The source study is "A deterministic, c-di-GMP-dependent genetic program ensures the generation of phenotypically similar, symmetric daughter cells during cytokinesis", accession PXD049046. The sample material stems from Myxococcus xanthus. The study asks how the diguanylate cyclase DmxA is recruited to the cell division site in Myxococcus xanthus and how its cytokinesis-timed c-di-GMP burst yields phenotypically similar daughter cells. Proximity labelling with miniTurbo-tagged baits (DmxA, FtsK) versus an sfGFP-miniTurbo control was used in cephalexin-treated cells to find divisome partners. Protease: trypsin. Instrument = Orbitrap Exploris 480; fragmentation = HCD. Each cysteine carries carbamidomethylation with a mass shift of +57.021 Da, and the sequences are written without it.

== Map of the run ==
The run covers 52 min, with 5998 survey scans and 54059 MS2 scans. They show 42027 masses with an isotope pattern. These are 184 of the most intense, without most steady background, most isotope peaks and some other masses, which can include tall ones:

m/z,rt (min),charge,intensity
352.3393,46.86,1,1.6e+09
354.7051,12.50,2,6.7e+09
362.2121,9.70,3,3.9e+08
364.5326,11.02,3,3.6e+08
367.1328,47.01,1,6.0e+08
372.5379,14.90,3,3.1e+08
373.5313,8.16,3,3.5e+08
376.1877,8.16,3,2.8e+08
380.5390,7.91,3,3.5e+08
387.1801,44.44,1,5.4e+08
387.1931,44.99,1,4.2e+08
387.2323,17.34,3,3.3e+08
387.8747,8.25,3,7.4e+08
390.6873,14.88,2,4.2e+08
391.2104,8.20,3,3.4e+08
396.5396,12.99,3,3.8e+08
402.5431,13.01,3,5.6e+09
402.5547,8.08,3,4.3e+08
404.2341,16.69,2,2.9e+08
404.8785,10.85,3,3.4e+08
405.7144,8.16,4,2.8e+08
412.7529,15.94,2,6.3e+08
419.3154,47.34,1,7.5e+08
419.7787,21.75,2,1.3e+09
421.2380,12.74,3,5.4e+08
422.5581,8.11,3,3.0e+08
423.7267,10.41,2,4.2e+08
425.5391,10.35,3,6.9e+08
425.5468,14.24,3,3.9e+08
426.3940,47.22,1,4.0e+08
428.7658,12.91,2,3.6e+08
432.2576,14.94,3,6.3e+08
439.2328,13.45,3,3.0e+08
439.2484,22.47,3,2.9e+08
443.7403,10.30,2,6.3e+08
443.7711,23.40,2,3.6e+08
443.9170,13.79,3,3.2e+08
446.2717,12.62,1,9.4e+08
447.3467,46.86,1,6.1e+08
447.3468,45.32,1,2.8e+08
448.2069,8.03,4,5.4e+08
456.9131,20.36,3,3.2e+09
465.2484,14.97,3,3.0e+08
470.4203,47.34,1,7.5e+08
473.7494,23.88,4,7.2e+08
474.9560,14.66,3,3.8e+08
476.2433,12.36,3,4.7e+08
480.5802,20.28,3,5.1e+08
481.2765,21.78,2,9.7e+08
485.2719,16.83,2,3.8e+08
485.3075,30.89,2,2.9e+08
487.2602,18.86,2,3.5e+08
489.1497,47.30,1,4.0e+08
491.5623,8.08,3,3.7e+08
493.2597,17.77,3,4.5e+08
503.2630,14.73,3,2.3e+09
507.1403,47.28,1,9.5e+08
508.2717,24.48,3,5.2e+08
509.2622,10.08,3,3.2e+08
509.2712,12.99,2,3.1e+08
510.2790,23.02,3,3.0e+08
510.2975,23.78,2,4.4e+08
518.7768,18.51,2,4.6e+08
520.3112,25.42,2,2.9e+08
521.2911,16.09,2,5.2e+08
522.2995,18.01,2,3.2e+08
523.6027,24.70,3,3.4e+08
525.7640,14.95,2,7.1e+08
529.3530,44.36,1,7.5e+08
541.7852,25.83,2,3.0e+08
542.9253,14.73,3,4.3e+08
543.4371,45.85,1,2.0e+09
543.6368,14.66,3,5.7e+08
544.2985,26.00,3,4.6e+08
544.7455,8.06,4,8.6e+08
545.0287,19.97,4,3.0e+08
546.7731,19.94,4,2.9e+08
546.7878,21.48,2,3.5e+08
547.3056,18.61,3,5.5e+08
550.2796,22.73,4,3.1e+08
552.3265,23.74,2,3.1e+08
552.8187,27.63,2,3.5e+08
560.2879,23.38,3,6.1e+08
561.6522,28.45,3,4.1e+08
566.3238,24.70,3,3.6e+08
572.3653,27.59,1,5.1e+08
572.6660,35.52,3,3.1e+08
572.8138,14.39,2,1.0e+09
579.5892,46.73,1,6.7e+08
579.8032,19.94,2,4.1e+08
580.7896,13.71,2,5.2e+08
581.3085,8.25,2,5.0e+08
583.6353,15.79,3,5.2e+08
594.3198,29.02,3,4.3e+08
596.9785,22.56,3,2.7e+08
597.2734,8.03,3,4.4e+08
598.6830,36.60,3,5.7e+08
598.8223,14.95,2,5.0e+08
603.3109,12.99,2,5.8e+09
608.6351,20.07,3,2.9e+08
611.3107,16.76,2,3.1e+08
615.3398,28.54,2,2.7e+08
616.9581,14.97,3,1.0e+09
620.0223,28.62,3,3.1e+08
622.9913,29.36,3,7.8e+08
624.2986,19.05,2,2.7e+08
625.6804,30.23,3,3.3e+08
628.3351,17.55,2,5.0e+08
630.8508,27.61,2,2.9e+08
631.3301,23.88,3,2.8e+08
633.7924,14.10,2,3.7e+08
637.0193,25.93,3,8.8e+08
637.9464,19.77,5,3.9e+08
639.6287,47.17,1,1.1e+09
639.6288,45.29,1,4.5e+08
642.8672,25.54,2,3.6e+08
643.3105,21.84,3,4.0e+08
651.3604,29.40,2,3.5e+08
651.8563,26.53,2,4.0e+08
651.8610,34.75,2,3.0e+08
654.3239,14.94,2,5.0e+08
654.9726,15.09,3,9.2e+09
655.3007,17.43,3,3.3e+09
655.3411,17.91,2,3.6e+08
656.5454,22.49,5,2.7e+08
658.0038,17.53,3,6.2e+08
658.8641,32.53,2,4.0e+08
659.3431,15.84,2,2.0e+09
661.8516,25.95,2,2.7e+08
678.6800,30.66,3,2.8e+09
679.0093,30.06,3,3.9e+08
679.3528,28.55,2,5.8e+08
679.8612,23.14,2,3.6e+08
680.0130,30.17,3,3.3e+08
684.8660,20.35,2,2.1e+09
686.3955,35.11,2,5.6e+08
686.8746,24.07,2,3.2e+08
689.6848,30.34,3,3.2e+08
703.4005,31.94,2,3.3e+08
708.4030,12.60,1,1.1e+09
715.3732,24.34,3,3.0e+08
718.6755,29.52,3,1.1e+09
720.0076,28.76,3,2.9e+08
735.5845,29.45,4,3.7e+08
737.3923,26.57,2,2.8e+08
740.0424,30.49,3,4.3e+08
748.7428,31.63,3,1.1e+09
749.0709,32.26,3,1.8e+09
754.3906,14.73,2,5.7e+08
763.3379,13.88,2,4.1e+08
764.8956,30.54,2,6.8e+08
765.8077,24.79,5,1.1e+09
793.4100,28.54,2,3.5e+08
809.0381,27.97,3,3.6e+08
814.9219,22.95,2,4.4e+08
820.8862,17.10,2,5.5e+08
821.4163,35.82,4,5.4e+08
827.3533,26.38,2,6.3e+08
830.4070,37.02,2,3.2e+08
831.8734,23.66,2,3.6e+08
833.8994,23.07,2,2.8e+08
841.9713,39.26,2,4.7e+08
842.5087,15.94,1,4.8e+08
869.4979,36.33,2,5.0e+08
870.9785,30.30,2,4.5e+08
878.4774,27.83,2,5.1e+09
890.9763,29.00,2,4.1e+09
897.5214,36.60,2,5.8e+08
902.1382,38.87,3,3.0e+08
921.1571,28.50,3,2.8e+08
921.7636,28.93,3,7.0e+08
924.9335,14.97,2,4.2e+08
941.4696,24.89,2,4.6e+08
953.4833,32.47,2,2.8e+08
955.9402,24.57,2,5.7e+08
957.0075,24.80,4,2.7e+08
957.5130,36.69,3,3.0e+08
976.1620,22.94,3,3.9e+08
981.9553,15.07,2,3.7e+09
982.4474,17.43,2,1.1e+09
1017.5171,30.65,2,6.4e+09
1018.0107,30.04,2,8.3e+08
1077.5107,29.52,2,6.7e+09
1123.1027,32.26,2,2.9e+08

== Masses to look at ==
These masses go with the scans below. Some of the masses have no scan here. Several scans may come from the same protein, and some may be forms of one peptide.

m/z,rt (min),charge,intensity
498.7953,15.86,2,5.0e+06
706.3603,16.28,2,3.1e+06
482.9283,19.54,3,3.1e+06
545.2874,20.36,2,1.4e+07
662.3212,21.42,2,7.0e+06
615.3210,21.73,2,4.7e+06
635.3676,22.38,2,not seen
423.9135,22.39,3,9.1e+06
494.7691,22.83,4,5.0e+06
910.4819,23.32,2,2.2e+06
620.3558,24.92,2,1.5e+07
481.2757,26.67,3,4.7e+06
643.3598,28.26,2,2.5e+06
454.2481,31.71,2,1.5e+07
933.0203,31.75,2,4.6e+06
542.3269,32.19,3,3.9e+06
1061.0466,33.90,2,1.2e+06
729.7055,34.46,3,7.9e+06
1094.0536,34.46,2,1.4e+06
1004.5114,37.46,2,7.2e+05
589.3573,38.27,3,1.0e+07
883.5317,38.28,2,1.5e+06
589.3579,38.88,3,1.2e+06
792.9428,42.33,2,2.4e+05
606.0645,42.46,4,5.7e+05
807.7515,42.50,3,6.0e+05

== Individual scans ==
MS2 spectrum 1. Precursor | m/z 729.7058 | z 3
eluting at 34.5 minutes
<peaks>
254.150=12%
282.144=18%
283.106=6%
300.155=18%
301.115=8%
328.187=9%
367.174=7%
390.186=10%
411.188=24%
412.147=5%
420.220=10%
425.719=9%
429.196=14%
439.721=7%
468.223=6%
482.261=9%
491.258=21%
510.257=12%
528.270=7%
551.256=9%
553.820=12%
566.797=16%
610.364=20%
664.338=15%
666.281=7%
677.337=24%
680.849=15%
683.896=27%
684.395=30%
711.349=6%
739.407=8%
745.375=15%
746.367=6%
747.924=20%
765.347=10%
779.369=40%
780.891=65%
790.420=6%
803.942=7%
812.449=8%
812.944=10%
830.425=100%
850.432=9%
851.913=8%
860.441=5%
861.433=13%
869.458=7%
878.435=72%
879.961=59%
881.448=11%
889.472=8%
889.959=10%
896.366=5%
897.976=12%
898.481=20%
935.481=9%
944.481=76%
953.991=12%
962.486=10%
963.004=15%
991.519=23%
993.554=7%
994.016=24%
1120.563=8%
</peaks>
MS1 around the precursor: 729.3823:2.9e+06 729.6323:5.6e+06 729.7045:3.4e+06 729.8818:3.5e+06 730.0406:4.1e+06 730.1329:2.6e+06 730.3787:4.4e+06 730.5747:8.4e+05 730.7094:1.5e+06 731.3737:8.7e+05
Best match: EAVEVVAELDRDALWAASSR
Confidence: confident
Peaks accounted for:
- y15++, 830.425
- y17++, 944.481
- y14++, 780.891
- y16++, 879.961
- b4-H2O, 411.188
- y18++, 994.016
- y6, 677.337
- y5, 491.258
- b3, 300.155
- b3-H2O, 282.144
- y10++, 566.797
- y12++, 680.849
- y13++, 745.375
- b4, 429.196
- b5-H2O, 510.257
- y4, 420.220
- int VEV, 328.187
- y17-H2O++, 935.481
- b5, 528.270
- y7, 790.420

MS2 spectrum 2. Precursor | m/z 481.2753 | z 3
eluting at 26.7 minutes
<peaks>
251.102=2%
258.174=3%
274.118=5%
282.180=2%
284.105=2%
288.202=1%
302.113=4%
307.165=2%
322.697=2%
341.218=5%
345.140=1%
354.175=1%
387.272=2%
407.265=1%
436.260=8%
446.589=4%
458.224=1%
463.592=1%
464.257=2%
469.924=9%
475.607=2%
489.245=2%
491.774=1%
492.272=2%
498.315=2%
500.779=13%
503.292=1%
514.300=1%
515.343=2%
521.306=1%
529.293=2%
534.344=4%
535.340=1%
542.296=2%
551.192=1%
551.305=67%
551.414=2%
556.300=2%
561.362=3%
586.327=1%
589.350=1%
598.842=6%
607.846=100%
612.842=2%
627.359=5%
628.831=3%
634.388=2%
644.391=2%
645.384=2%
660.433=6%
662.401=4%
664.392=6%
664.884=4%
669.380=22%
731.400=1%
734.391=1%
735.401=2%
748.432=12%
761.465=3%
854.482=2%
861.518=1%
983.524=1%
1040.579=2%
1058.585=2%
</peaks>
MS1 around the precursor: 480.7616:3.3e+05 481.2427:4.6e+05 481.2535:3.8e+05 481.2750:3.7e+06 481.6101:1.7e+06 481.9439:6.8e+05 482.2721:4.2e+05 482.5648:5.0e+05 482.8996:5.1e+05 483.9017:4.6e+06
Best match: NLLTENIEALRR
Confidence: confident
Peaks accounted for:
- y10++, 607.846
- y9++, 551.305
- y8++, 500.779
- y7++, 436.260
- y10-H2O++, 598.842
- y11++, 664.392
- b3, 341.218
- y5-NH3, 627.359
- y4++, 258.174
- y5++, 322.697
- y9-H2O++, 542.296
- y4, 515.343
- y5, 644.391
- p-NH3+++, 475.607
- y7-NH3, 854.482
- y4-NH3, 498.315
- y8-NH3++, 492.272
- int LTEN, 458.224
- y8-H2O++, 491.774
- y8-NH3, 983.524
- int TEN, 345.140

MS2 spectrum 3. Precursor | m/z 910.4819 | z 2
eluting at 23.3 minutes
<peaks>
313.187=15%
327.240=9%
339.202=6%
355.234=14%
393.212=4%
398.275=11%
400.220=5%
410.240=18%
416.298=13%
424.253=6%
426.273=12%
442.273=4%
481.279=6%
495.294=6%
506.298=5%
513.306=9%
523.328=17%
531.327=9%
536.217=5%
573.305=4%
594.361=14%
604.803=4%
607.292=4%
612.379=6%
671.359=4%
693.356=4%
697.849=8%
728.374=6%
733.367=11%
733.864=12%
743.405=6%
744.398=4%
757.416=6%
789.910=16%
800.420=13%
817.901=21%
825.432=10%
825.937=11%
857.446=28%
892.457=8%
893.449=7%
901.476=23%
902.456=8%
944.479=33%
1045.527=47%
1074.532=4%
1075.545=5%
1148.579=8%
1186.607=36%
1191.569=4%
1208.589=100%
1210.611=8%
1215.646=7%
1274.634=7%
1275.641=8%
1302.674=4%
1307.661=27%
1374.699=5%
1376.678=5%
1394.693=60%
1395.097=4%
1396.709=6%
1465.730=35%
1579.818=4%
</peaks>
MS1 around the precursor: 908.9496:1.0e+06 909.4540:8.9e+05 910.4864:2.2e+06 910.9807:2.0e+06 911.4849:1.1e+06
Best match: GLALASVYTSGGPDDLKR
Confidence: confident
Peaks accounted for:
- y11, 1208.589
- y13, 1394.693
- y10, 1045.527
- y14, 1465.730
- y9, 944.479
- y8, 857.446
- y12, 1307.661
- p-H2O++, 901.476
- y15++, 789.910
- b4, 355.234
- b7-H2O, 594.361
- y7, 800.420
- y3, 416.298
- b5, 426.273
- y14++ 13C, 733.864
- y16++ 13C, 825.937
- a5, 398.275
- y14++, 733.367
- y16++, 825.432
- a4, 327.240
- y4, 531.327
- b6, 513.306
- y13++, 697.849
- b6-H2O, 495.294
- b8-H2O, 757.416
- y6, 743.405
- b7, 612.379
- y13-H2O, 1376.678
- y11-NH3, 1191.569
- y11++, 604.803

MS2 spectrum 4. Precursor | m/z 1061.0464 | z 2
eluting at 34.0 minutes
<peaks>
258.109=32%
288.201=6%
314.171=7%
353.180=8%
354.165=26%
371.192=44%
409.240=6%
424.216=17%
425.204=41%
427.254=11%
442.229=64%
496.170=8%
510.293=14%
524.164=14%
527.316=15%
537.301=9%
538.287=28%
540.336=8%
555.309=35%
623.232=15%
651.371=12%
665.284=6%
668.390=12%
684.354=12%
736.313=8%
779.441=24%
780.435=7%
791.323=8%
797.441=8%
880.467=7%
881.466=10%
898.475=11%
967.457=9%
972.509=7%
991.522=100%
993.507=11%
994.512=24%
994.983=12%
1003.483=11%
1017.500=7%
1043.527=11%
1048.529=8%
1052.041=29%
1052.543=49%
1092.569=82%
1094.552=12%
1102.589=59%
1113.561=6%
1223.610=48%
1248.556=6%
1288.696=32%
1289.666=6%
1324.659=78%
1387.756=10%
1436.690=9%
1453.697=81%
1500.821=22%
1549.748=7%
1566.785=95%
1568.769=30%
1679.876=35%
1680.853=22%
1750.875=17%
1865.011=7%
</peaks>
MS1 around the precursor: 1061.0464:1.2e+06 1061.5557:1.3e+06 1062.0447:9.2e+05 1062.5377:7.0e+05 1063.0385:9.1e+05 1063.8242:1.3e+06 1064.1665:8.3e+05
Best match: QELAILETMTPDTYQVIR
Confidence: confident
Peaks accounted for:
- y8, 991.522
- y13, 1566.785
- y9, 1092.569
- y12, 1453.697
- y11, 1324.659
- b4, 442.229
- p-NH3++, 1052.543
- y10, 1223.610
- b3, 371.192
- b4-NH3, 425.204
- b5, 555.309
- y14, 1679.876
- b2, 258.109
- p-H2O++, 1052.041
- b5-NH3, 538.287
- b3-NH3, 354.165
- y6, 779.441
- b4-H2O, 424.216
- a5, 527.316
- b6-NH3, 651.371
- int ELAI, 427.254
- b8-NH3, 881.466
- b5-H2O, 537.301
- b7, 797.441
- b3-H2O, 353.180
- y13-NH3, 1549.748
- int ELA, 314.171
- y2, 288.201

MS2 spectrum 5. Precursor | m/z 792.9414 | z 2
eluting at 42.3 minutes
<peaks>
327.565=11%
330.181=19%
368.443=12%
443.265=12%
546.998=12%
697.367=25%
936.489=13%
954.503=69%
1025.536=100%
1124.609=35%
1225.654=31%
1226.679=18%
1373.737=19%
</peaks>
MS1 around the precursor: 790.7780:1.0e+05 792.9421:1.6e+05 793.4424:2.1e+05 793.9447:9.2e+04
Best match: VLFTVAGTVFEFVR
Confidence: fairly confident
Peaks accounted for:
- y9, 1025.536
- y8, 954.503
- y10, 1124.609
- y11, 1225.654
- y5, 697.367
- y8-H2O, 936.489
- b4-H2O, 443.265

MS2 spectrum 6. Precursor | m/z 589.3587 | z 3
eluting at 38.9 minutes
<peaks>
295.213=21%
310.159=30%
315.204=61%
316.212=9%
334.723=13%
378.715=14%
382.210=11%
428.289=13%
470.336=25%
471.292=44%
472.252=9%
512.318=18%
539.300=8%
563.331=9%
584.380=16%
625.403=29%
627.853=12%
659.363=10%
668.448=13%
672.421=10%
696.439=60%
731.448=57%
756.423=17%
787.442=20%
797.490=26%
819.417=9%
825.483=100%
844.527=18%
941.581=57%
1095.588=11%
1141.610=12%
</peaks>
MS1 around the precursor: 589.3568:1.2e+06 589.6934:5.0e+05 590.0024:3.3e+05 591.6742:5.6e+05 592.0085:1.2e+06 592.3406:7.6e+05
Best match: LRLELAEPLFNPLLK
Confidence: confident
Peaks accounted for:
- b7, 825.483
- b6, 696.439
- y8, 941.581
- y6, 731.448
- y8++, 471.292
- b5, 625.403
- a7, 797.490
- y4, 470.336
- y7, 844.527
- b4, 512.318
- y5, 584.380
- a6, 668.448
- int PLFN, 472.252

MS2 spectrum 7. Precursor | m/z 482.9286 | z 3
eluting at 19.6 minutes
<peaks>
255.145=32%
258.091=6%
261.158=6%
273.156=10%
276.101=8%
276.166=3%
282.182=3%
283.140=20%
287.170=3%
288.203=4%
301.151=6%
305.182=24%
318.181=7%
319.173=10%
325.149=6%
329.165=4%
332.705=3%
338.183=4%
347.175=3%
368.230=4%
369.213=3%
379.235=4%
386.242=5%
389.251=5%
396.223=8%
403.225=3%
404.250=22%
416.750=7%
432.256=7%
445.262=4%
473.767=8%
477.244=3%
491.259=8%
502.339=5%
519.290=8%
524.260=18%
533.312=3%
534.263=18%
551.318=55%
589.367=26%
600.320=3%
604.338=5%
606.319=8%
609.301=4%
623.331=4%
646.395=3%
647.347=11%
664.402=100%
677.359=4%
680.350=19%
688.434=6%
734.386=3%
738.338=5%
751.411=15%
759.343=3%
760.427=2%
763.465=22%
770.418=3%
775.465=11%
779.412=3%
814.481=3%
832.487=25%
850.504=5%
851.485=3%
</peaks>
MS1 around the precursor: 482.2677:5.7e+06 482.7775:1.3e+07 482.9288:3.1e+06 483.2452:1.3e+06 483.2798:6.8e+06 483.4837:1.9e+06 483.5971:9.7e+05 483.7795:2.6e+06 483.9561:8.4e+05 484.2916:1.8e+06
Best match: LTHFTVAASSLSGR
Confidence: fairly confident
Peaks accounted for:
- y3, 319.173
- y6, 606.319
- y5, 519.290
- y4, 432.256
- y7, 677.359
- b7, 770.418
- b5, 600.320
Another precursor seems to contribute: MGSVSLLTR (2+, m/z 482.27): b3 276.101, y2 276.166, y3 389.251, y4 502.339, y5 589.367, y6 688.434, y7 775.465, y8 832.487

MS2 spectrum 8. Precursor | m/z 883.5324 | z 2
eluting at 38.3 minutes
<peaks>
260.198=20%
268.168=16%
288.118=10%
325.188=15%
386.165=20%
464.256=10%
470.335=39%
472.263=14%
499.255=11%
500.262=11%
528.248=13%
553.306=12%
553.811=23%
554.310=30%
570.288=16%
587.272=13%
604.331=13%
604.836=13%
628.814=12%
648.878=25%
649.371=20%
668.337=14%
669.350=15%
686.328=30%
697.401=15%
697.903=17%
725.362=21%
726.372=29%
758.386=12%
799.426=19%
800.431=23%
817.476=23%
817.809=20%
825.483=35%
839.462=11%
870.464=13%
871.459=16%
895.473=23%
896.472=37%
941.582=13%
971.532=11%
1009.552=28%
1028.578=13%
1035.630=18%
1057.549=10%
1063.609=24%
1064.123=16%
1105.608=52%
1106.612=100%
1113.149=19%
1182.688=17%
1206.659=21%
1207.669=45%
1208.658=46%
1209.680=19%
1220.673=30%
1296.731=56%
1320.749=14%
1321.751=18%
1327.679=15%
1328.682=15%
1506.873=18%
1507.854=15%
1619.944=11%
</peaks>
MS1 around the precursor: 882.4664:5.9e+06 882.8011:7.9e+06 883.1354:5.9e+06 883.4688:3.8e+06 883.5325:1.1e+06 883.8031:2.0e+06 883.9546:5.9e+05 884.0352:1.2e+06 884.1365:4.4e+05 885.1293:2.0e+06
Same neutral mass as scan 6, in a different charge state. Shared peaks include scan 6's b7, y4 and y8.
Best match: LRLELAEPLFNPLLK
Confidence: confident
Peaks accounted for:
- b11, 1296.731
- y4, 470.335
- b7, 825.483
- b11++, 648.878
- y2, 260.198
- b9, 1035.630
- b13, 1506.873
- b12++ 13C, 697.903
- b10, 1182.688
- b12++, 697.401
- y8, 941.582
- b14, 1619.944
Another precursor seems to contribute: LGETDAVIAGGAEAAITPLGLGGFSVMK (3+, m/z 882.47): y4 464.256, b6 587.272, y7 725.362, b8 799.426, b9 870.464, y9 895.473, y11 1105.608, y12 1206.659

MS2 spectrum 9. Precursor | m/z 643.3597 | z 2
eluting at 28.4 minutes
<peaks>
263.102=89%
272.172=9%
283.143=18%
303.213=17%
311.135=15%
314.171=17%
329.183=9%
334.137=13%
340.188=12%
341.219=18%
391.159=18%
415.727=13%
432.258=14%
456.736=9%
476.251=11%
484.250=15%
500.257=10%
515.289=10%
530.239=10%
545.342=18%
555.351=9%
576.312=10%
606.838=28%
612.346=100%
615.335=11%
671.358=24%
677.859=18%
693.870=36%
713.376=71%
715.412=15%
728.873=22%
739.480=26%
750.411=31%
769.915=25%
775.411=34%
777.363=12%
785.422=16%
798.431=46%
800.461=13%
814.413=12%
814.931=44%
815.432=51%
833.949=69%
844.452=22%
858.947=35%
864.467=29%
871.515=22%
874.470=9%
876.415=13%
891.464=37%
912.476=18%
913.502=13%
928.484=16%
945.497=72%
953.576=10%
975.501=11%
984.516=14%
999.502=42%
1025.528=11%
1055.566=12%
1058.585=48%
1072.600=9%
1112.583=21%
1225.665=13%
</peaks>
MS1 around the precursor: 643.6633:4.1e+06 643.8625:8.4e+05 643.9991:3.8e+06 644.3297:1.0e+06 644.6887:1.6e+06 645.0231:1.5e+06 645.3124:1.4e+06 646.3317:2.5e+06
Best match: NLLTENIEALR
Confidence: confident
Peaks accounted for:
- y8, 945.497
- y9, 1058.585
- b7, 798.431
- y7, 844.452
- b3, 341.219
- y8-NH3, 928.484
- y6, 715.412
Another precursor seems to contribute: FDAGIAEIISHYPPDRK (3+, m/z 643.67): b2 263.102, y2 303.213, b3 334.137, b4 391.159, y5 612.346, y6 775.411, y8 999.502, y9 1112.583, y10 1225.665

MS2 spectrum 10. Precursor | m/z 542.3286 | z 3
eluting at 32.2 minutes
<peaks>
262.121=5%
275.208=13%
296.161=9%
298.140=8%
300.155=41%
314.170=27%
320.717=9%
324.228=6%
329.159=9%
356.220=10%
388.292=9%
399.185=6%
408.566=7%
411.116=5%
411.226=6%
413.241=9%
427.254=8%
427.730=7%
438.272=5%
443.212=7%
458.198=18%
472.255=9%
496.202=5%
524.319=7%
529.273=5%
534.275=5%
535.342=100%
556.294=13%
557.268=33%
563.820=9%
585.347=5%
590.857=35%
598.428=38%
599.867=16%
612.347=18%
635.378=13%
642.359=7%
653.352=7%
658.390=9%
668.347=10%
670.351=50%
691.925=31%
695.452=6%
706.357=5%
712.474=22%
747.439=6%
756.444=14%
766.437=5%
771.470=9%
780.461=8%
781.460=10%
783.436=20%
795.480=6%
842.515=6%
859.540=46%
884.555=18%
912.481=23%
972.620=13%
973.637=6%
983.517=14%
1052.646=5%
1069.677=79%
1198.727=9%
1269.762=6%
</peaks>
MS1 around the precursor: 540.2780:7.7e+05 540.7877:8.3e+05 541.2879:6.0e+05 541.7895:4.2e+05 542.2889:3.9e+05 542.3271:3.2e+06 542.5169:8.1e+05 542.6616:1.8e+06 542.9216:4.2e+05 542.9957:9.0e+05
Best match: LELAEPLFNPLLKK
Confidence: confident
Peaks accounted for:
- y9++, 535.342
- y9, 1069.677
- y7, 859.540
- y5, 598.428
- y10-H2O++, 590.857
- y12++, 691.925
- int ELA, 314.170
- y6, 712.474
- y10++, 599.867
- y13++, 756.444
- y11++, 635.378
- y2, 275.208
- y8, 972.620
- b5, 556.294
- b3, 356.220
- y3, 388.292
- y10, 1198.727
- int ELA-H2O, 296.161
- int PLFN, 472.255
- int AEP, 298.140
- b4, 427.254
- int ELAE, 443.212
- b6, 653.352
- y6-NH3, 695.452
- int PLL, 324.228
- y13-H2O++, 747.439
- int LAEP, 411.226
- y11, 1269.762
- y7-NH3, 842.515
- int NPLL, 438.272
- int FN, 262.121
- b7, 766.437
- y9-NH3, 1052.646

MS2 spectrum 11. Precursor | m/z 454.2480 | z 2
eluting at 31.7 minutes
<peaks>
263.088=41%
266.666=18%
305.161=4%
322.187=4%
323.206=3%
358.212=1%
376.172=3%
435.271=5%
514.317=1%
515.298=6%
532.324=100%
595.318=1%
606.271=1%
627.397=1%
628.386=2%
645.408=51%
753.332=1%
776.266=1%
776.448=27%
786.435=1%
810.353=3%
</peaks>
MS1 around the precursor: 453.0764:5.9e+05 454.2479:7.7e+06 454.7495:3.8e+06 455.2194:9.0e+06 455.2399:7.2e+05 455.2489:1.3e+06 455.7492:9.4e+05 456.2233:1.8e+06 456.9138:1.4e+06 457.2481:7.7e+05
Best match: MMLPLFR
Confidence: confident
Peaks accounted for:
- y4, 532.324
- y5, 645.408
- b2, 263.088
- y6, 776.448
- y4++, 266.666
- y4-NH3, 515.298
- y3, 435.271
- y2, 322.187
- y2-NH3, 305.161
- b3, 376.172
- y5++, 323.206
- y5-NH3, 628.386
- int PLF, 358.212
- y4-H2O, 514.317

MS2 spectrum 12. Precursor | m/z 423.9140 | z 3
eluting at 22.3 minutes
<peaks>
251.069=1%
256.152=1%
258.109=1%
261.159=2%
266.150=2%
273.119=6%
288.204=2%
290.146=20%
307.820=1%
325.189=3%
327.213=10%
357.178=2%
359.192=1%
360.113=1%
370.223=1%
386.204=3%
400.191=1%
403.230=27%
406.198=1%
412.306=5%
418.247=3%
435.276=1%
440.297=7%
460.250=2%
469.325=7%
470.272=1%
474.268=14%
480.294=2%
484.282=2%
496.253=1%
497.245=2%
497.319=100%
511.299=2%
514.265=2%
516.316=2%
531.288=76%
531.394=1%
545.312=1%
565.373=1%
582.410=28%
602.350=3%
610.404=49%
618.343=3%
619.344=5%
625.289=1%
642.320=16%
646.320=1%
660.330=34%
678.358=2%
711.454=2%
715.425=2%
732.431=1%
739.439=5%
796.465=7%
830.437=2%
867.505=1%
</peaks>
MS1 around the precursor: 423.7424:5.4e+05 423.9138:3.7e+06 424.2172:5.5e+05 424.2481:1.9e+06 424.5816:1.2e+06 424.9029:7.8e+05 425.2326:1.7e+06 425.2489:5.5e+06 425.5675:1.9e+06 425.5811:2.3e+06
Best match: RVALGLEGALDR
Confidence: confident
Peaks accounted for:
- b5, 497.319
- y5, 531.288
- b6, 610.404
- y6, 660.330
- a6, 582.410
- y3, 403.230
- y2, 290.146
- y6-H2O, 642.320
- y4, 474.268
- b3, 327.213
- a5, 469.325
- b4, 440.297
- b8, 796.465
- y2-NH3, 273.119
- b7, 739.439
- a4, 412.306
- y3-NH3, 386.204
- y5++, 266.150
- a7, 711.454
- y5-NH3, 514.265
- b5-NH3, 480.294
- y8, 830.437
- int GLEG, 357.178
- b9, 867.505
- int EGA, 258.109
- b7++, 370.223

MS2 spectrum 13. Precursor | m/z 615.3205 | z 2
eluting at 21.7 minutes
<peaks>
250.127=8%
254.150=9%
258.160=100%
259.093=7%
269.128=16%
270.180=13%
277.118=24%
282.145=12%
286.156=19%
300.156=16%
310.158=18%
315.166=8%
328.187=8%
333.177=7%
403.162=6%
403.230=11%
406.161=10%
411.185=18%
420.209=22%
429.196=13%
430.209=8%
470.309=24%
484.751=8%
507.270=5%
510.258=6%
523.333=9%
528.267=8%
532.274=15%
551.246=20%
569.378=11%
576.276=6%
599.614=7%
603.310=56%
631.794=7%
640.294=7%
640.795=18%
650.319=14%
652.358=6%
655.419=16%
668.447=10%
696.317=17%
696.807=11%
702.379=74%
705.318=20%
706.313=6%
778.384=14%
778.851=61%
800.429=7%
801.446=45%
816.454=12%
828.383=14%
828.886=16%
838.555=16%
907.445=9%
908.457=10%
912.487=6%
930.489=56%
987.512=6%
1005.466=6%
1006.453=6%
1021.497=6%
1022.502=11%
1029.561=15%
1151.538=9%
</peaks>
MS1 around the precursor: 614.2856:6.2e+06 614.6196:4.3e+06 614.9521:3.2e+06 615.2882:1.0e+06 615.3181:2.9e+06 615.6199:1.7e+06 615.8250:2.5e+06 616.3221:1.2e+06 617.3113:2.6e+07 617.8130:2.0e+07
Against scan 1, the neutral mass is about 957.47 Da lighter. Recurring here: that scan's b3, b4 and b5.
Best match: EAVEVVAELDR
Confidence: confident
Peaks accounted for:
- y6, 702.379
- y5, 603.310
- y8, 930.489
- y7, 801.446
- b4-H2O, 411.185
- b3, 300.156
- y9, 1029.561
- y4, 532.274
- b4, 429.196
- int VVA, 270.180
- b3-H2O, 282.145
- y3, 403.230
- int VEV, 328.187
- b5, 528.267
- b5-H2O, 510.258
- y8-H2O, 912.487
Another precursor seems to contribute: WVFEEENEKVMSEGK (3+, m/z 614.29): b2 286.156, y3 333.177, y4 420.209, y5 551.246, y6 650.319, y9 1021.497

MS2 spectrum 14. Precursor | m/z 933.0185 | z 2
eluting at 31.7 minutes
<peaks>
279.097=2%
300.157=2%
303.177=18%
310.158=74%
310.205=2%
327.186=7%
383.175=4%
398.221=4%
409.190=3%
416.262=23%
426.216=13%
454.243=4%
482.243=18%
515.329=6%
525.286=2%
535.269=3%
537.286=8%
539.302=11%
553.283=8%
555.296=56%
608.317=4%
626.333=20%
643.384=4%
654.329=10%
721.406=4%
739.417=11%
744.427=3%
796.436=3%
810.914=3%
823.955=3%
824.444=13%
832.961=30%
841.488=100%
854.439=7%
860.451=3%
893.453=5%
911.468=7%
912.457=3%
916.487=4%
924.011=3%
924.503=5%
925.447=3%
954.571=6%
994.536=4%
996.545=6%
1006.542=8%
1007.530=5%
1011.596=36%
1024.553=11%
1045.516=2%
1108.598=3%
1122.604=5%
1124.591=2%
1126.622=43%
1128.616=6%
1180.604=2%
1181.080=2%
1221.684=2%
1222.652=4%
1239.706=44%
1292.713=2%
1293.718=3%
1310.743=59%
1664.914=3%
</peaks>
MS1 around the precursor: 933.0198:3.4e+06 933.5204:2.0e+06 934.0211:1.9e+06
Best match: TVK(bio)ALDGLPTQVLAGR
Confidence: fairly confident
Peaks accounted for:
- y8, 841.488
- y13, 1310.743
- b3, 555.296
- y12, 1239.706
- y11, 1126.622
- y10, 1011.596
- y14++, 832.961
- y4, 416.262
- b4, 626.333
- y3, 303.177
- y14-NH3++, 824.444
- int K(bio)A, 426.216
- b5, 739.417
- int K(bio)AL, 539.302
- b8, 1024.553
- int K(bio)ALD, 654.329
- b3-H2O, 537.286
- b8-H2O, 1006.542
- b6, 854.439
- b7, 911.468
- y5, 515.329
- y9, 954.571
- b7-H2O, 893.453
- p-NH3++, 924.503
- b8-NH3, 1007.530
- b5-H2O, 721.406
- b4-H2O, 608.317
- b10, 1222.652
- int K(bio)A-CO, 398.221
- y6, 643.384
- y14-H2O++, 823.955
- y14, 1664.914
- p-H2O++, 924.011
- y13-NH3, 1293.718
- int VK(bio)A, 525.286
- int ALD, 300.157
- y12-H2O, 1221.684

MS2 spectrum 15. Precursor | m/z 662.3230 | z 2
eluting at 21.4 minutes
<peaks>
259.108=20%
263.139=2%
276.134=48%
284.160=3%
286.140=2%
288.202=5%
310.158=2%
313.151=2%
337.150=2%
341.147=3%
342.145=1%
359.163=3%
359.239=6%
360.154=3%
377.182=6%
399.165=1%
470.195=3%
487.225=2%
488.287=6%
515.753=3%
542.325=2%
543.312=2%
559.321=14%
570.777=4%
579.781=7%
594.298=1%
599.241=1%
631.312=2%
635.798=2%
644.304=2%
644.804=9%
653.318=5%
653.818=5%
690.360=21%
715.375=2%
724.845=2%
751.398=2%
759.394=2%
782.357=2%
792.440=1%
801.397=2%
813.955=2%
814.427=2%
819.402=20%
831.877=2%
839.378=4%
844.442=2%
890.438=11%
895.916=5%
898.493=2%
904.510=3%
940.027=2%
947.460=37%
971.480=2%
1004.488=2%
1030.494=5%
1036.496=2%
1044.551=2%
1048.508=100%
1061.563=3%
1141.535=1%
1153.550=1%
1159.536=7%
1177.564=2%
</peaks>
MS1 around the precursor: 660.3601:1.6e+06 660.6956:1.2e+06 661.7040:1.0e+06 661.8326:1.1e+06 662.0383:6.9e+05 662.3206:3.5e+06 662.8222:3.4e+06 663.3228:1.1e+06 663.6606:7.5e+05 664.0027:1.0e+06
Best match: FQTGAEMAEALR
Confidence: confident
Peaks accounted for:
- y10, 1048.508
- b2, 276.134
- y9, 947.460
- y6, 690.360
- b2-NH3, 259.108
- y7, 819.402
- y5, 559.321
- y8, 890.438
- y11-H2O++, 579.781
- y11-NH3, 1159.536
- b3, 377.182
- y3, 359.239
- y4, 488.287
- p-H2O++ 13C, 653.818
- p-H2O++, 653.318
- y2, 288.202
- y10-H2O, 1030.494
- b3-NH3, 360.154
- y10-H2O++, 515.753
- y7-H2O, 801.397
- b5-H2O, 487.225

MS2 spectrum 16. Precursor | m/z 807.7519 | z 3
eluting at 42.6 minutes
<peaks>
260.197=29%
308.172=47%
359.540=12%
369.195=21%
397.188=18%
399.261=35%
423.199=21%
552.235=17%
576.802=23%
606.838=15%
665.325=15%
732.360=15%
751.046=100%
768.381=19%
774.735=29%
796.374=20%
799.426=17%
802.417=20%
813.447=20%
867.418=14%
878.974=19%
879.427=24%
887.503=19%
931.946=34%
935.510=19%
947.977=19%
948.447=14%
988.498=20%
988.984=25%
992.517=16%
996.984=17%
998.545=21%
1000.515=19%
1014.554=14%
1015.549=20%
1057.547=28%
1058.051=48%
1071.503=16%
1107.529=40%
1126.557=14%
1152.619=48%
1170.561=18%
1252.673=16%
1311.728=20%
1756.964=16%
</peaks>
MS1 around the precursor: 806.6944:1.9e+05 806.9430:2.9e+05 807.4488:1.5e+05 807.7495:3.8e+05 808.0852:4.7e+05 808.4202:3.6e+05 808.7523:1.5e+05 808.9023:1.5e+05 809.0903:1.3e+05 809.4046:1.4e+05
Best match: VAHDELMFQVVHQAQELWLK
Confidence: confident
Peaks accounted for:
- y18+++, 751.046
- y17++ 13C, 1058.051
- y9, 1152.619
- b3, 308.172
- b16++, 931.946
- y2, 260.197
- y17++, 1057.547
- y9++, 576.802
- b4, 423.199
- y8-NH3, 998.545
- y13++, 813.447
- b7, 796.374
- y8, 1015.549
- b17++, 988.498
- y14++, 878.974
- y15++, 935.510
- y7, 887.503
- b10, 1170.561
- b5, 552.235
- y6-NH3, 799.426
- b9, 1071.503
- b6, 665.325
- b15++, 867.418

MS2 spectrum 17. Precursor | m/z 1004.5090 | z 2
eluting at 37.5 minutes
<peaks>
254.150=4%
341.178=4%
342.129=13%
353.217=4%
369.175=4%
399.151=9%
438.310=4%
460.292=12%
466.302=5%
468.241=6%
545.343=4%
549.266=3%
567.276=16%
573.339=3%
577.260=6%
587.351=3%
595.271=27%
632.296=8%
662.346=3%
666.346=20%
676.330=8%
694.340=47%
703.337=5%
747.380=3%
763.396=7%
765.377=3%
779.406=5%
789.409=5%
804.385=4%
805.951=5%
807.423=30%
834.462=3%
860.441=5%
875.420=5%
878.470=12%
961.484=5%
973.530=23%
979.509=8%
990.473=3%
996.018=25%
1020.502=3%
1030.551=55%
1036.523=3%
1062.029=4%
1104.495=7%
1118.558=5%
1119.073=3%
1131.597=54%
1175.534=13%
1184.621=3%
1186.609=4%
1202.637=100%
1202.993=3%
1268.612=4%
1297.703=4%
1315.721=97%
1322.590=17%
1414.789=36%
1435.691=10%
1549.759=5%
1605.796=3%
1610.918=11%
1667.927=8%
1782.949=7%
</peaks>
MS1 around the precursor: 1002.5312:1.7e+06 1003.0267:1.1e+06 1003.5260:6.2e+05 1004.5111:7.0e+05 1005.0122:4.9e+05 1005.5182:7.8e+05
Best match: VGVFGLLFANDATAPDSSAR
Confidence: fairly confident
Peaks accounted for:
- y13, 1322.590
- y12, 1175.534
- y14, 1435.691
- y6, 632.296
- y11, 1104.495
- y7, 703.337
- y9, 875.420
- y8, 804.385
- a6, 545.343
- b12-H2O, 1186.609
- b6, 573.339
- y16, 1605.796

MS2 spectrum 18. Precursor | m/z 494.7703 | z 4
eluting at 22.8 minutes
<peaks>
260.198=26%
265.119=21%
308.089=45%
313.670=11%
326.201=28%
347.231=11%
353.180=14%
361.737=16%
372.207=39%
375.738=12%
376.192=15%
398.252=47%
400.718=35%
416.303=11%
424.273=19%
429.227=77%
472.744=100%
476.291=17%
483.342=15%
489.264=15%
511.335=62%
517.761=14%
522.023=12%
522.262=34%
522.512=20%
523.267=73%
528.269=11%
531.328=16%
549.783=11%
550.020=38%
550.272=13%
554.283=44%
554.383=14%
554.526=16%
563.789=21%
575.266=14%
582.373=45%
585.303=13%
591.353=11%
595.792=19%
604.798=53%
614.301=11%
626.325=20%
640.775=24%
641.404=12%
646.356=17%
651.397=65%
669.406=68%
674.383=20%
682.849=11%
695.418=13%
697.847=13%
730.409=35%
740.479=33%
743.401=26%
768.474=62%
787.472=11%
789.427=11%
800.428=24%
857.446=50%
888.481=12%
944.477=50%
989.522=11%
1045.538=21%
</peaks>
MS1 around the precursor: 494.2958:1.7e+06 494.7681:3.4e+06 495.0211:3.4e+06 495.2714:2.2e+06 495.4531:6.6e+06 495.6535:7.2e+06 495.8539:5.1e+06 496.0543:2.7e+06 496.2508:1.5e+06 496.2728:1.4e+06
Against scan 3, the neutral mass is about 156.10 Da heavier. The peaks in common include that scan's y4, y6, y7, y8, y9, y10, y11++ and y13++. Moved by the same mass: scan 3's b4 to 511.335 (b5 here), b5 to 582.373 (b6 here), b6 to 669.406 (b7 here), b7 to 768.474 (b8 here).
Best match: RGLALASVYTSGGPDDLKR
Confidence: confident
Peaks accounted for:
- y9++, 472.744
- y8++, 429.227
- y10++, 523.267
- b7, 669.406
- b7-H2O, 651.397
- b5, 511.335
- b8, 768.474
- y11++, 604.798
- y9, 944.477
- y8, 857.446
- b4, 398.252
- b6, 582.373
- y6++, 372.207
- y7++, 400.718
- a8, 740.479
- b7-H2O++, 326.201
- y6, 743.401
- y7, 800.428
- int YT, 265.119
- y10, 1045.538
- y11-H2O++, 595.792
- y5, 646.356
- y4, 531.328
- a5, 483.342
- y13++, 697.847
- b8-H2O++, 375.738
- y3, 416.303

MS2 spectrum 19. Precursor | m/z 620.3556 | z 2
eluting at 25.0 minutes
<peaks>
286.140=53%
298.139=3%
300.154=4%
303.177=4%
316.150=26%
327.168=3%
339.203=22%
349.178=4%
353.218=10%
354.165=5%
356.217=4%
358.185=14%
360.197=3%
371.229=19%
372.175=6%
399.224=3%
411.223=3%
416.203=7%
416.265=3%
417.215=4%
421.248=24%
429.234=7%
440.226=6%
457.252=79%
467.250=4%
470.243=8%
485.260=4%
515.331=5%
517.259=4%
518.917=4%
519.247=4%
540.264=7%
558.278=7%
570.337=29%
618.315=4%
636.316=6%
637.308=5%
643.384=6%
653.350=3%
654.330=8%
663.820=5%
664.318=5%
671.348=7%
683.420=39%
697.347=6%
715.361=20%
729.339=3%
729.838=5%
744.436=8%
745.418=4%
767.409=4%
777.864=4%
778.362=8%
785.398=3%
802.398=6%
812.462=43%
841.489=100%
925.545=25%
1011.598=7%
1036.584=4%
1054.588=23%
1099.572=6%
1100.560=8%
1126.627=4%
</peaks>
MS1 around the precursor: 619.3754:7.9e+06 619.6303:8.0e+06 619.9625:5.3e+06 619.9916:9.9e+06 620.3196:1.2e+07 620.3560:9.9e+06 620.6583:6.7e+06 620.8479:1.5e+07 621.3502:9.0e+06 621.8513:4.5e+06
Relative to scan 14, the neutral mass is about 625.33 Da lighter. The peaks in common include scan 14's y3, y4, y5, y6, y8, y10 and y11. Moved by the same mass: that scan's b7 to 286.140 (b3 here), b8 to 399.224 (b4 here).
Best match: LDGLPTQVLAGR
Confidence: confident
Peaks accounted for:
- y8, 841.489
- b3, 286.140
- y8++, 421.248
- a4, 371.229
- y7, 744.436
- y10, 1011.598
- y6, 643.384
- y5, 515.331
- y3, 303.177
- y11, 1126.627
- y4, 416.265
- b4, 399.224
- int PTQ, 327.168

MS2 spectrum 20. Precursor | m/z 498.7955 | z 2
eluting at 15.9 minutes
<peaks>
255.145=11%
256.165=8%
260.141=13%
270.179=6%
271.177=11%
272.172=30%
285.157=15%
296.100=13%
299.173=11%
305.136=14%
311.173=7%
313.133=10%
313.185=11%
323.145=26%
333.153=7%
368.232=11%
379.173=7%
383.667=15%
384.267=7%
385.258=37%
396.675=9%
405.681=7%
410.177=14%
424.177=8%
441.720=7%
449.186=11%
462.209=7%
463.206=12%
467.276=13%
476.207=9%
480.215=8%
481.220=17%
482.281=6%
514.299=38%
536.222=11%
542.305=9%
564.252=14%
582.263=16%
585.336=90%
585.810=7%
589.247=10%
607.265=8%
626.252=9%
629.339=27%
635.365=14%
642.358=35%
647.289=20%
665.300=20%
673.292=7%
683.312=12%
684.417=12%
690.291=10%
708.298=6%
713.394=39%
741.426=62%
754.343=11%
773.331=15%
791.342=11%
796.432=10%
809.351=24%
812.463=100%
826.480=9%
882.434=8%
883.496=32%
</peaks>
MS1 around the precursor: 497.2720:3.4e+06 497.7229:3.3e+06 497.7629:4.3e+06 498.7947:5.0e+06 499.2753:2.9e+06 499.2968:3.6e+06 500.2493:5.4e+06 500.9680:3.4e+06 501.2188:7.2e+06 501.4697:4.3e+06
Best match: LAAGVAEPLR
Confidence: confident
Peaks accounted for:
- y8, 812.463
- y5, 585.336
- y7, 741.426
- y4, 514.299
- y3, 385.258
- y9, 883.496
- y3-NH3, 368.232
- int AAGV, 299.173
- y2-NH3, 271.177
- b4, 313.185
- b3, 256.165

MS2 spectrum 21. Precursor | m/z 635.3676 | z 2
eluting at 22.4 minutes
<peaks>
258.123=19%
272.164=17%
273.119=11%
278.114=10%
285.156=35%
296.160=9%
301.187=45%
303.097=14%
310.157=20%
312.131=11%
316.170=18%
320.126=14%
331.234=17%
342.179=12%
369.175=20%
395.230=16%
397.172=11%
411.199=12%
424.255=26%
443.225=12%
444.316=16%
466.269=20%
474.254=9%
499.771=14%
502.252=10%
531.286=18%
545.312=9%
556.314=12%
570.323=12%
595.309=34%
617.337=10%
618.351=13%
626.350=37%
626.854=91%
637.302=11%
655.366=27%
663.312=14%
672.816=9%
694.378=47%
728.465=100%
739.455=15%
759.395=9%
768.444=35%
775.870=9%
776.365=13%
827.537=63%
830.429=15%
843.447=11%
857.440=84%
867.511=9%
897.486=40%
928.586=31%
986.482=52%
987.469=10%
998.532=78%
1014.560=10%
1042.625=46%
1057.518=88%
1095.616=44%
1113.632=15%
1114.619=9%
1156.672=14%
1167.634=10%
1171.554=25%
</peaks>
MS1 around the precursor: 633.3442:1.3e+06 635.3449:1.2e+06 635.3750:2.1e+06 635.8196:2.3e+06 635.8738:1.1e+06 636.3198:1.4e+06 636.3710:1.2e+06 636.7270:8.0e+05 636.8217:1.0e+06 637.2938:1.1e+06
Same neutral mass as scan 12, at another charge and at about the same time. Recurring here: scan 12's b7, b9, y5 and y8.
Best match: RVALGLEGALDR
Confidence: confident
Peaks accounted for:
- p-NH3++, 626.854
- b11, 1095.616
- p-H2O++, 626.350
- y5, 531.286
- b7, 739.455
- y8, 830.429
- y11, 1113.632
- y2-NH3, 273.119
- y10, 1014.560
- b9, 867.511

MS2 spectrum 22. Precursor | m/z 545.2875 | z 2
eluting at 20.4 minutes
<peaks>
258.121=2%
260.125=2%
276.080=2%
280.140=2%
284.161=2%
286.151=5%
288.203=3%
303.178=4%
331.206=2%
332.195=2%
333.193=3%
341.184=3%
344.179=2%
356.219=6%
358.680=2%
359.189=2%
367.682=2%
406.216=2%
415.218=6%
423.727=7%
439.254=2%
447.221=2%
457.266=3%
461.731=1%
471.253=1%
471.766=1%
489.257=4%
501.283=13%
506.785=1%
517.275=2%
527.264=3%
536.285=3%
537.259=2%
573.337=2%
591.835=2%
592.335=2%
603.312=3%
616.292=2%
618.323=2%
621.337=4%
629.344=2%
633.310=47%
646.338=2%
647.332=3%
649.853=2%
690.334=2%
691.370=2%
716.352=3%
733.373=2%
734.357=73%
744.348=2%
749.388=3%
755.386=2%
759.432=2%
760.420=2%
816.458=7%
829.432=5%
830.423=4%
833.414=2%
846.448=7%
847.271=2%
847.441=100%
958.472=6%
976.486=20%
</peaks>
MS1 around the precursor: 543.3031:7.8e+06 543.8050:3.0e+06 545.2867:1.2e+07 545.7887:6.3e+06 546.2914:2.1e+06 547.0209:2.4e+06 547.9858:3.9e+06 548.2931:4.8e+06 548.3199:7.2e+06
Best match: LELTSGWQR
Confidence: confident
Peaks accounted for:
- y7, 847.441
- y6, 734.357
- y5, 633.310
- y8, 976.486
- b3, 356.219
- y8-H2O, 958.472
- y7-H2O++, 415.218
- y7-H2O, 829.432
- y2-NH3, 286.151
- y3, 489.257
- y2, 303.178
- y7-NH3, 830.423
- b4, 457.266
- y6-H2O, 716.352
- p-H2O++, 536.285
- y6++, 367.682
- b4-H2O, 439.254
- int LTSG, 359.189
- int ELT, 344.179
- y6-H2O++, 358.680

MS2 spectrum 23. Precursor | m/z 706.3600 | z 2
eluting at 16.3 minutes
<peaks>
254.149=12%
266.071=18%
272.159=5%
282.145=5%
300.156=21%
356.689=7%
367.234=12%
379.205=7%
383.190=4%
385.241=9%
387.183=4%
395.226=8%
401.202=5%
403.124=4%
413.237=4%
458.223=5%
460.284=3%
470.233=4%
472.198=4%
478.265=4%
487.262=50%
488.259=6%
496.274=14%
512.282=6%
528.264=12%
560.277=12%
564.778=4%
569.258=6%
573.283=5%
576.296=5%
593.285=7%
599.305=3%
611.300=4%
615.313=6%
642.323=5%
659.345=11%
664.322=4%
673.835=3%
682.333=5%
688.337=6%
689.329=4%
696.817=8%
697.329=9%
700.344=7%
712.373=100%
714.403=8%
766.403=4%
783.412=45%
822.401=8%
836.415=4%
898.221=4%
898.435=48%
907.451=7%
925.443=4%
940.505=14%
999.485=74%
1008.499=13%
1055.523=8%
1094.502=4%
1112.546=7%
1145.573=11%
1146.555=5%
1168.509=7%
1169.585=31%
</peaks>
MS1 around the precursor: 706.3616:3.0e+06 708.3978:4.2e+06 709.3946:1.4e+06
Best match: ELGLTDAPQPSQR
Confidence: confident
Peaks accounted for:
- y6, 712.373
- y9, 999.485
- y4, 487.262
- y8, 898.435
- y7, 783.412
- y11, 1169.585
- b3, 300.156
- b5-H2O, 496.274
- a4, 385.241
- b4-H2O, 395.226
- b9-H2O, 907.451
- b7, 700.344
- y6++, 356.689
- y5, 615.313
- y11-H2O++, 576.296
- b3-H2O, 282.145
- a3, 272.159
- b7-H2O, 682.333
- int LTDA, 401.202
- b4, 413.237
- int GLTD, 387.183
- y4-NH3, 470.233
- b6-H2O, 611.300

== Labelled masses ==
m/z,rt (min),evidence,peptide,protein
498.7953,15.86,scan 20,LAAGVAEPLR,Serine/threonine protein kinase (Q1CVU5)
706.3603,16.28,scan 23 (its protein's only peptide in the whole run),ELGLTDAPQPSQR,SDR family oxidoreductase (A0A7Y4IIK5) (rests on one peptide)
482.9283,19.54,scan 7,LTHFTVAASSLSGR,Serine/threonine protein kinase (Q1CVU5)
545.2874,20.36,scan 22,LELTSGWQR,"Tryptophan 2,3-dioxygenase (Q4VPT1)"
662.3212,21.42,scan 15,FQTGAEMAEALR,Serine/threonine protein kinase (Q1CVU5)
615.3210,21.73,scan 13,EAVEVVAELDR,"Tryptophan 2,3-dioxygenase (Q4VPT1)"
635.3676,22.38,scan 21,RVALGLEGALDR,"Tryptophan 2,3-dioxygenase (Q4VPT1)"
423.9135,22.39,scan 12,RVALGLEGALDR,"Tryptophan 2,3-dioxygenase (Q4VPT1)"
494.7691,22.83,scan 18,RGLALASVYTSGGPDDLKR,"Tryptophan 2,3-dioxygenase (Q4VPT1)"
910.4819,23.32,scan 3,GLALASVYTSGGPDDLKR,"Tryptophan 2,3-dioxygenase (Q4VPT1)"
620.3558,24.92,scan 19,LDGLPTQVLAGR,"Tryptophan 2,3-dioxygenase (Q4VPT1)"
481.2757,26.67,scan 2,NLLTENIEALRR,ftsH
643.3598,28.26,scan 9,NLLTENIEALR,ftsH
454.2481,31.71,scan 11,MMLPLFR,"Tryptophan 2,3-dioxygenase (Q4VPT1)"
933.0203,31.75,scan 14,TVK(bio)ALDGLPTQVLAGR,"Tryptophan 2,3-dioxygenase (Q4VPT1)"
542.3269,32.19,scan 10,LELAEPLFNPLLKK,"Tryptophan 2,3-dioxygenase (Q4VPT1)"
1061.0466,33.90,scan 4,QELAILETMTPDTYQVIR,"Tryptophan 2,3-dioxygenase (Q4VPT1)"
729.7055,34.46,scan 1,EAVEVVAELDRDALWAASSR,"Tryptophan 2,3-dioxygenase (Q4VPT1)"
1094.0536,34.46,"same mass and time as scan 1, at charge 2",EAVEVVAELDRDALWAASSR,"Tryptophan 2,3-dioxygenase (Q4VPT1)"
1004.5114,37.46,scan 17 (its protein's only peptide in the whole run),VGVFGLLFANDATAPDSSAR,Adenylate and guanylate cyclase catalytic domain protein (Q1DCU3) (rests on one peptide)
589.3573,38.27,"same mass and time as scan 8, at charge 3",LRLELAEPLFNPLLK,"Tryptophan 2,3-dioxygenase (Q4VPT1)"
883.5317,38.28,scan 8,LRLELAEPLFNPLLK,"Tryptophan 2,3-dioxygenase (Q4VPT1)"
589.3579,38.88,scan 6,LRLELAEPLFNPLLK,"Tryptophan 2,3-dioxygenase (Q4VPT1)"
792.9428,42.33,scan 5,VLFTVAGTVFEFVR,Serine/threonine protein kinase (Q1CVU5)
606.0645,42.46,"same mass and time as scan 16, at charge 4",VAHDELMFQVVHQAQELWLK,"Tryptophan 2,3-dioxygenase (Q4VPT1)"
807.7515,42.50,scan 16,VAHDELMFQVVHQAQELWLK,"Tryptophan 2,3-dioxygenase (Q4VPT1)"

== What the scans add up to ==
- Scans 1, 3, 4, 6, 8, 10, 11, 12, 13, 14, 16, 18, 19, 21 and 22: 13 peptides of Tryptophan 2,3-dioxygenase (Q4VPT1). These scans cover residues 13-28, 57-76, 81-100, 113-130, 149-160, 165-183, 215-237 and 244-252 of its 282 residues.
- Scans 2 and 9: 2 peptides of ATP-dependent zinc metalloprotease FtsH (ftsH, Q1D491). These scans cover residues 563-574 of its 638 residues.
- Scans 5, 7, 15 and 20: 4 peptides of Serine/threonine protein kinase (MXAN_7371, Q1CVU5). These scans cover residues 20-33, 182-195, 287-296 and 311-322 of its 458 residues.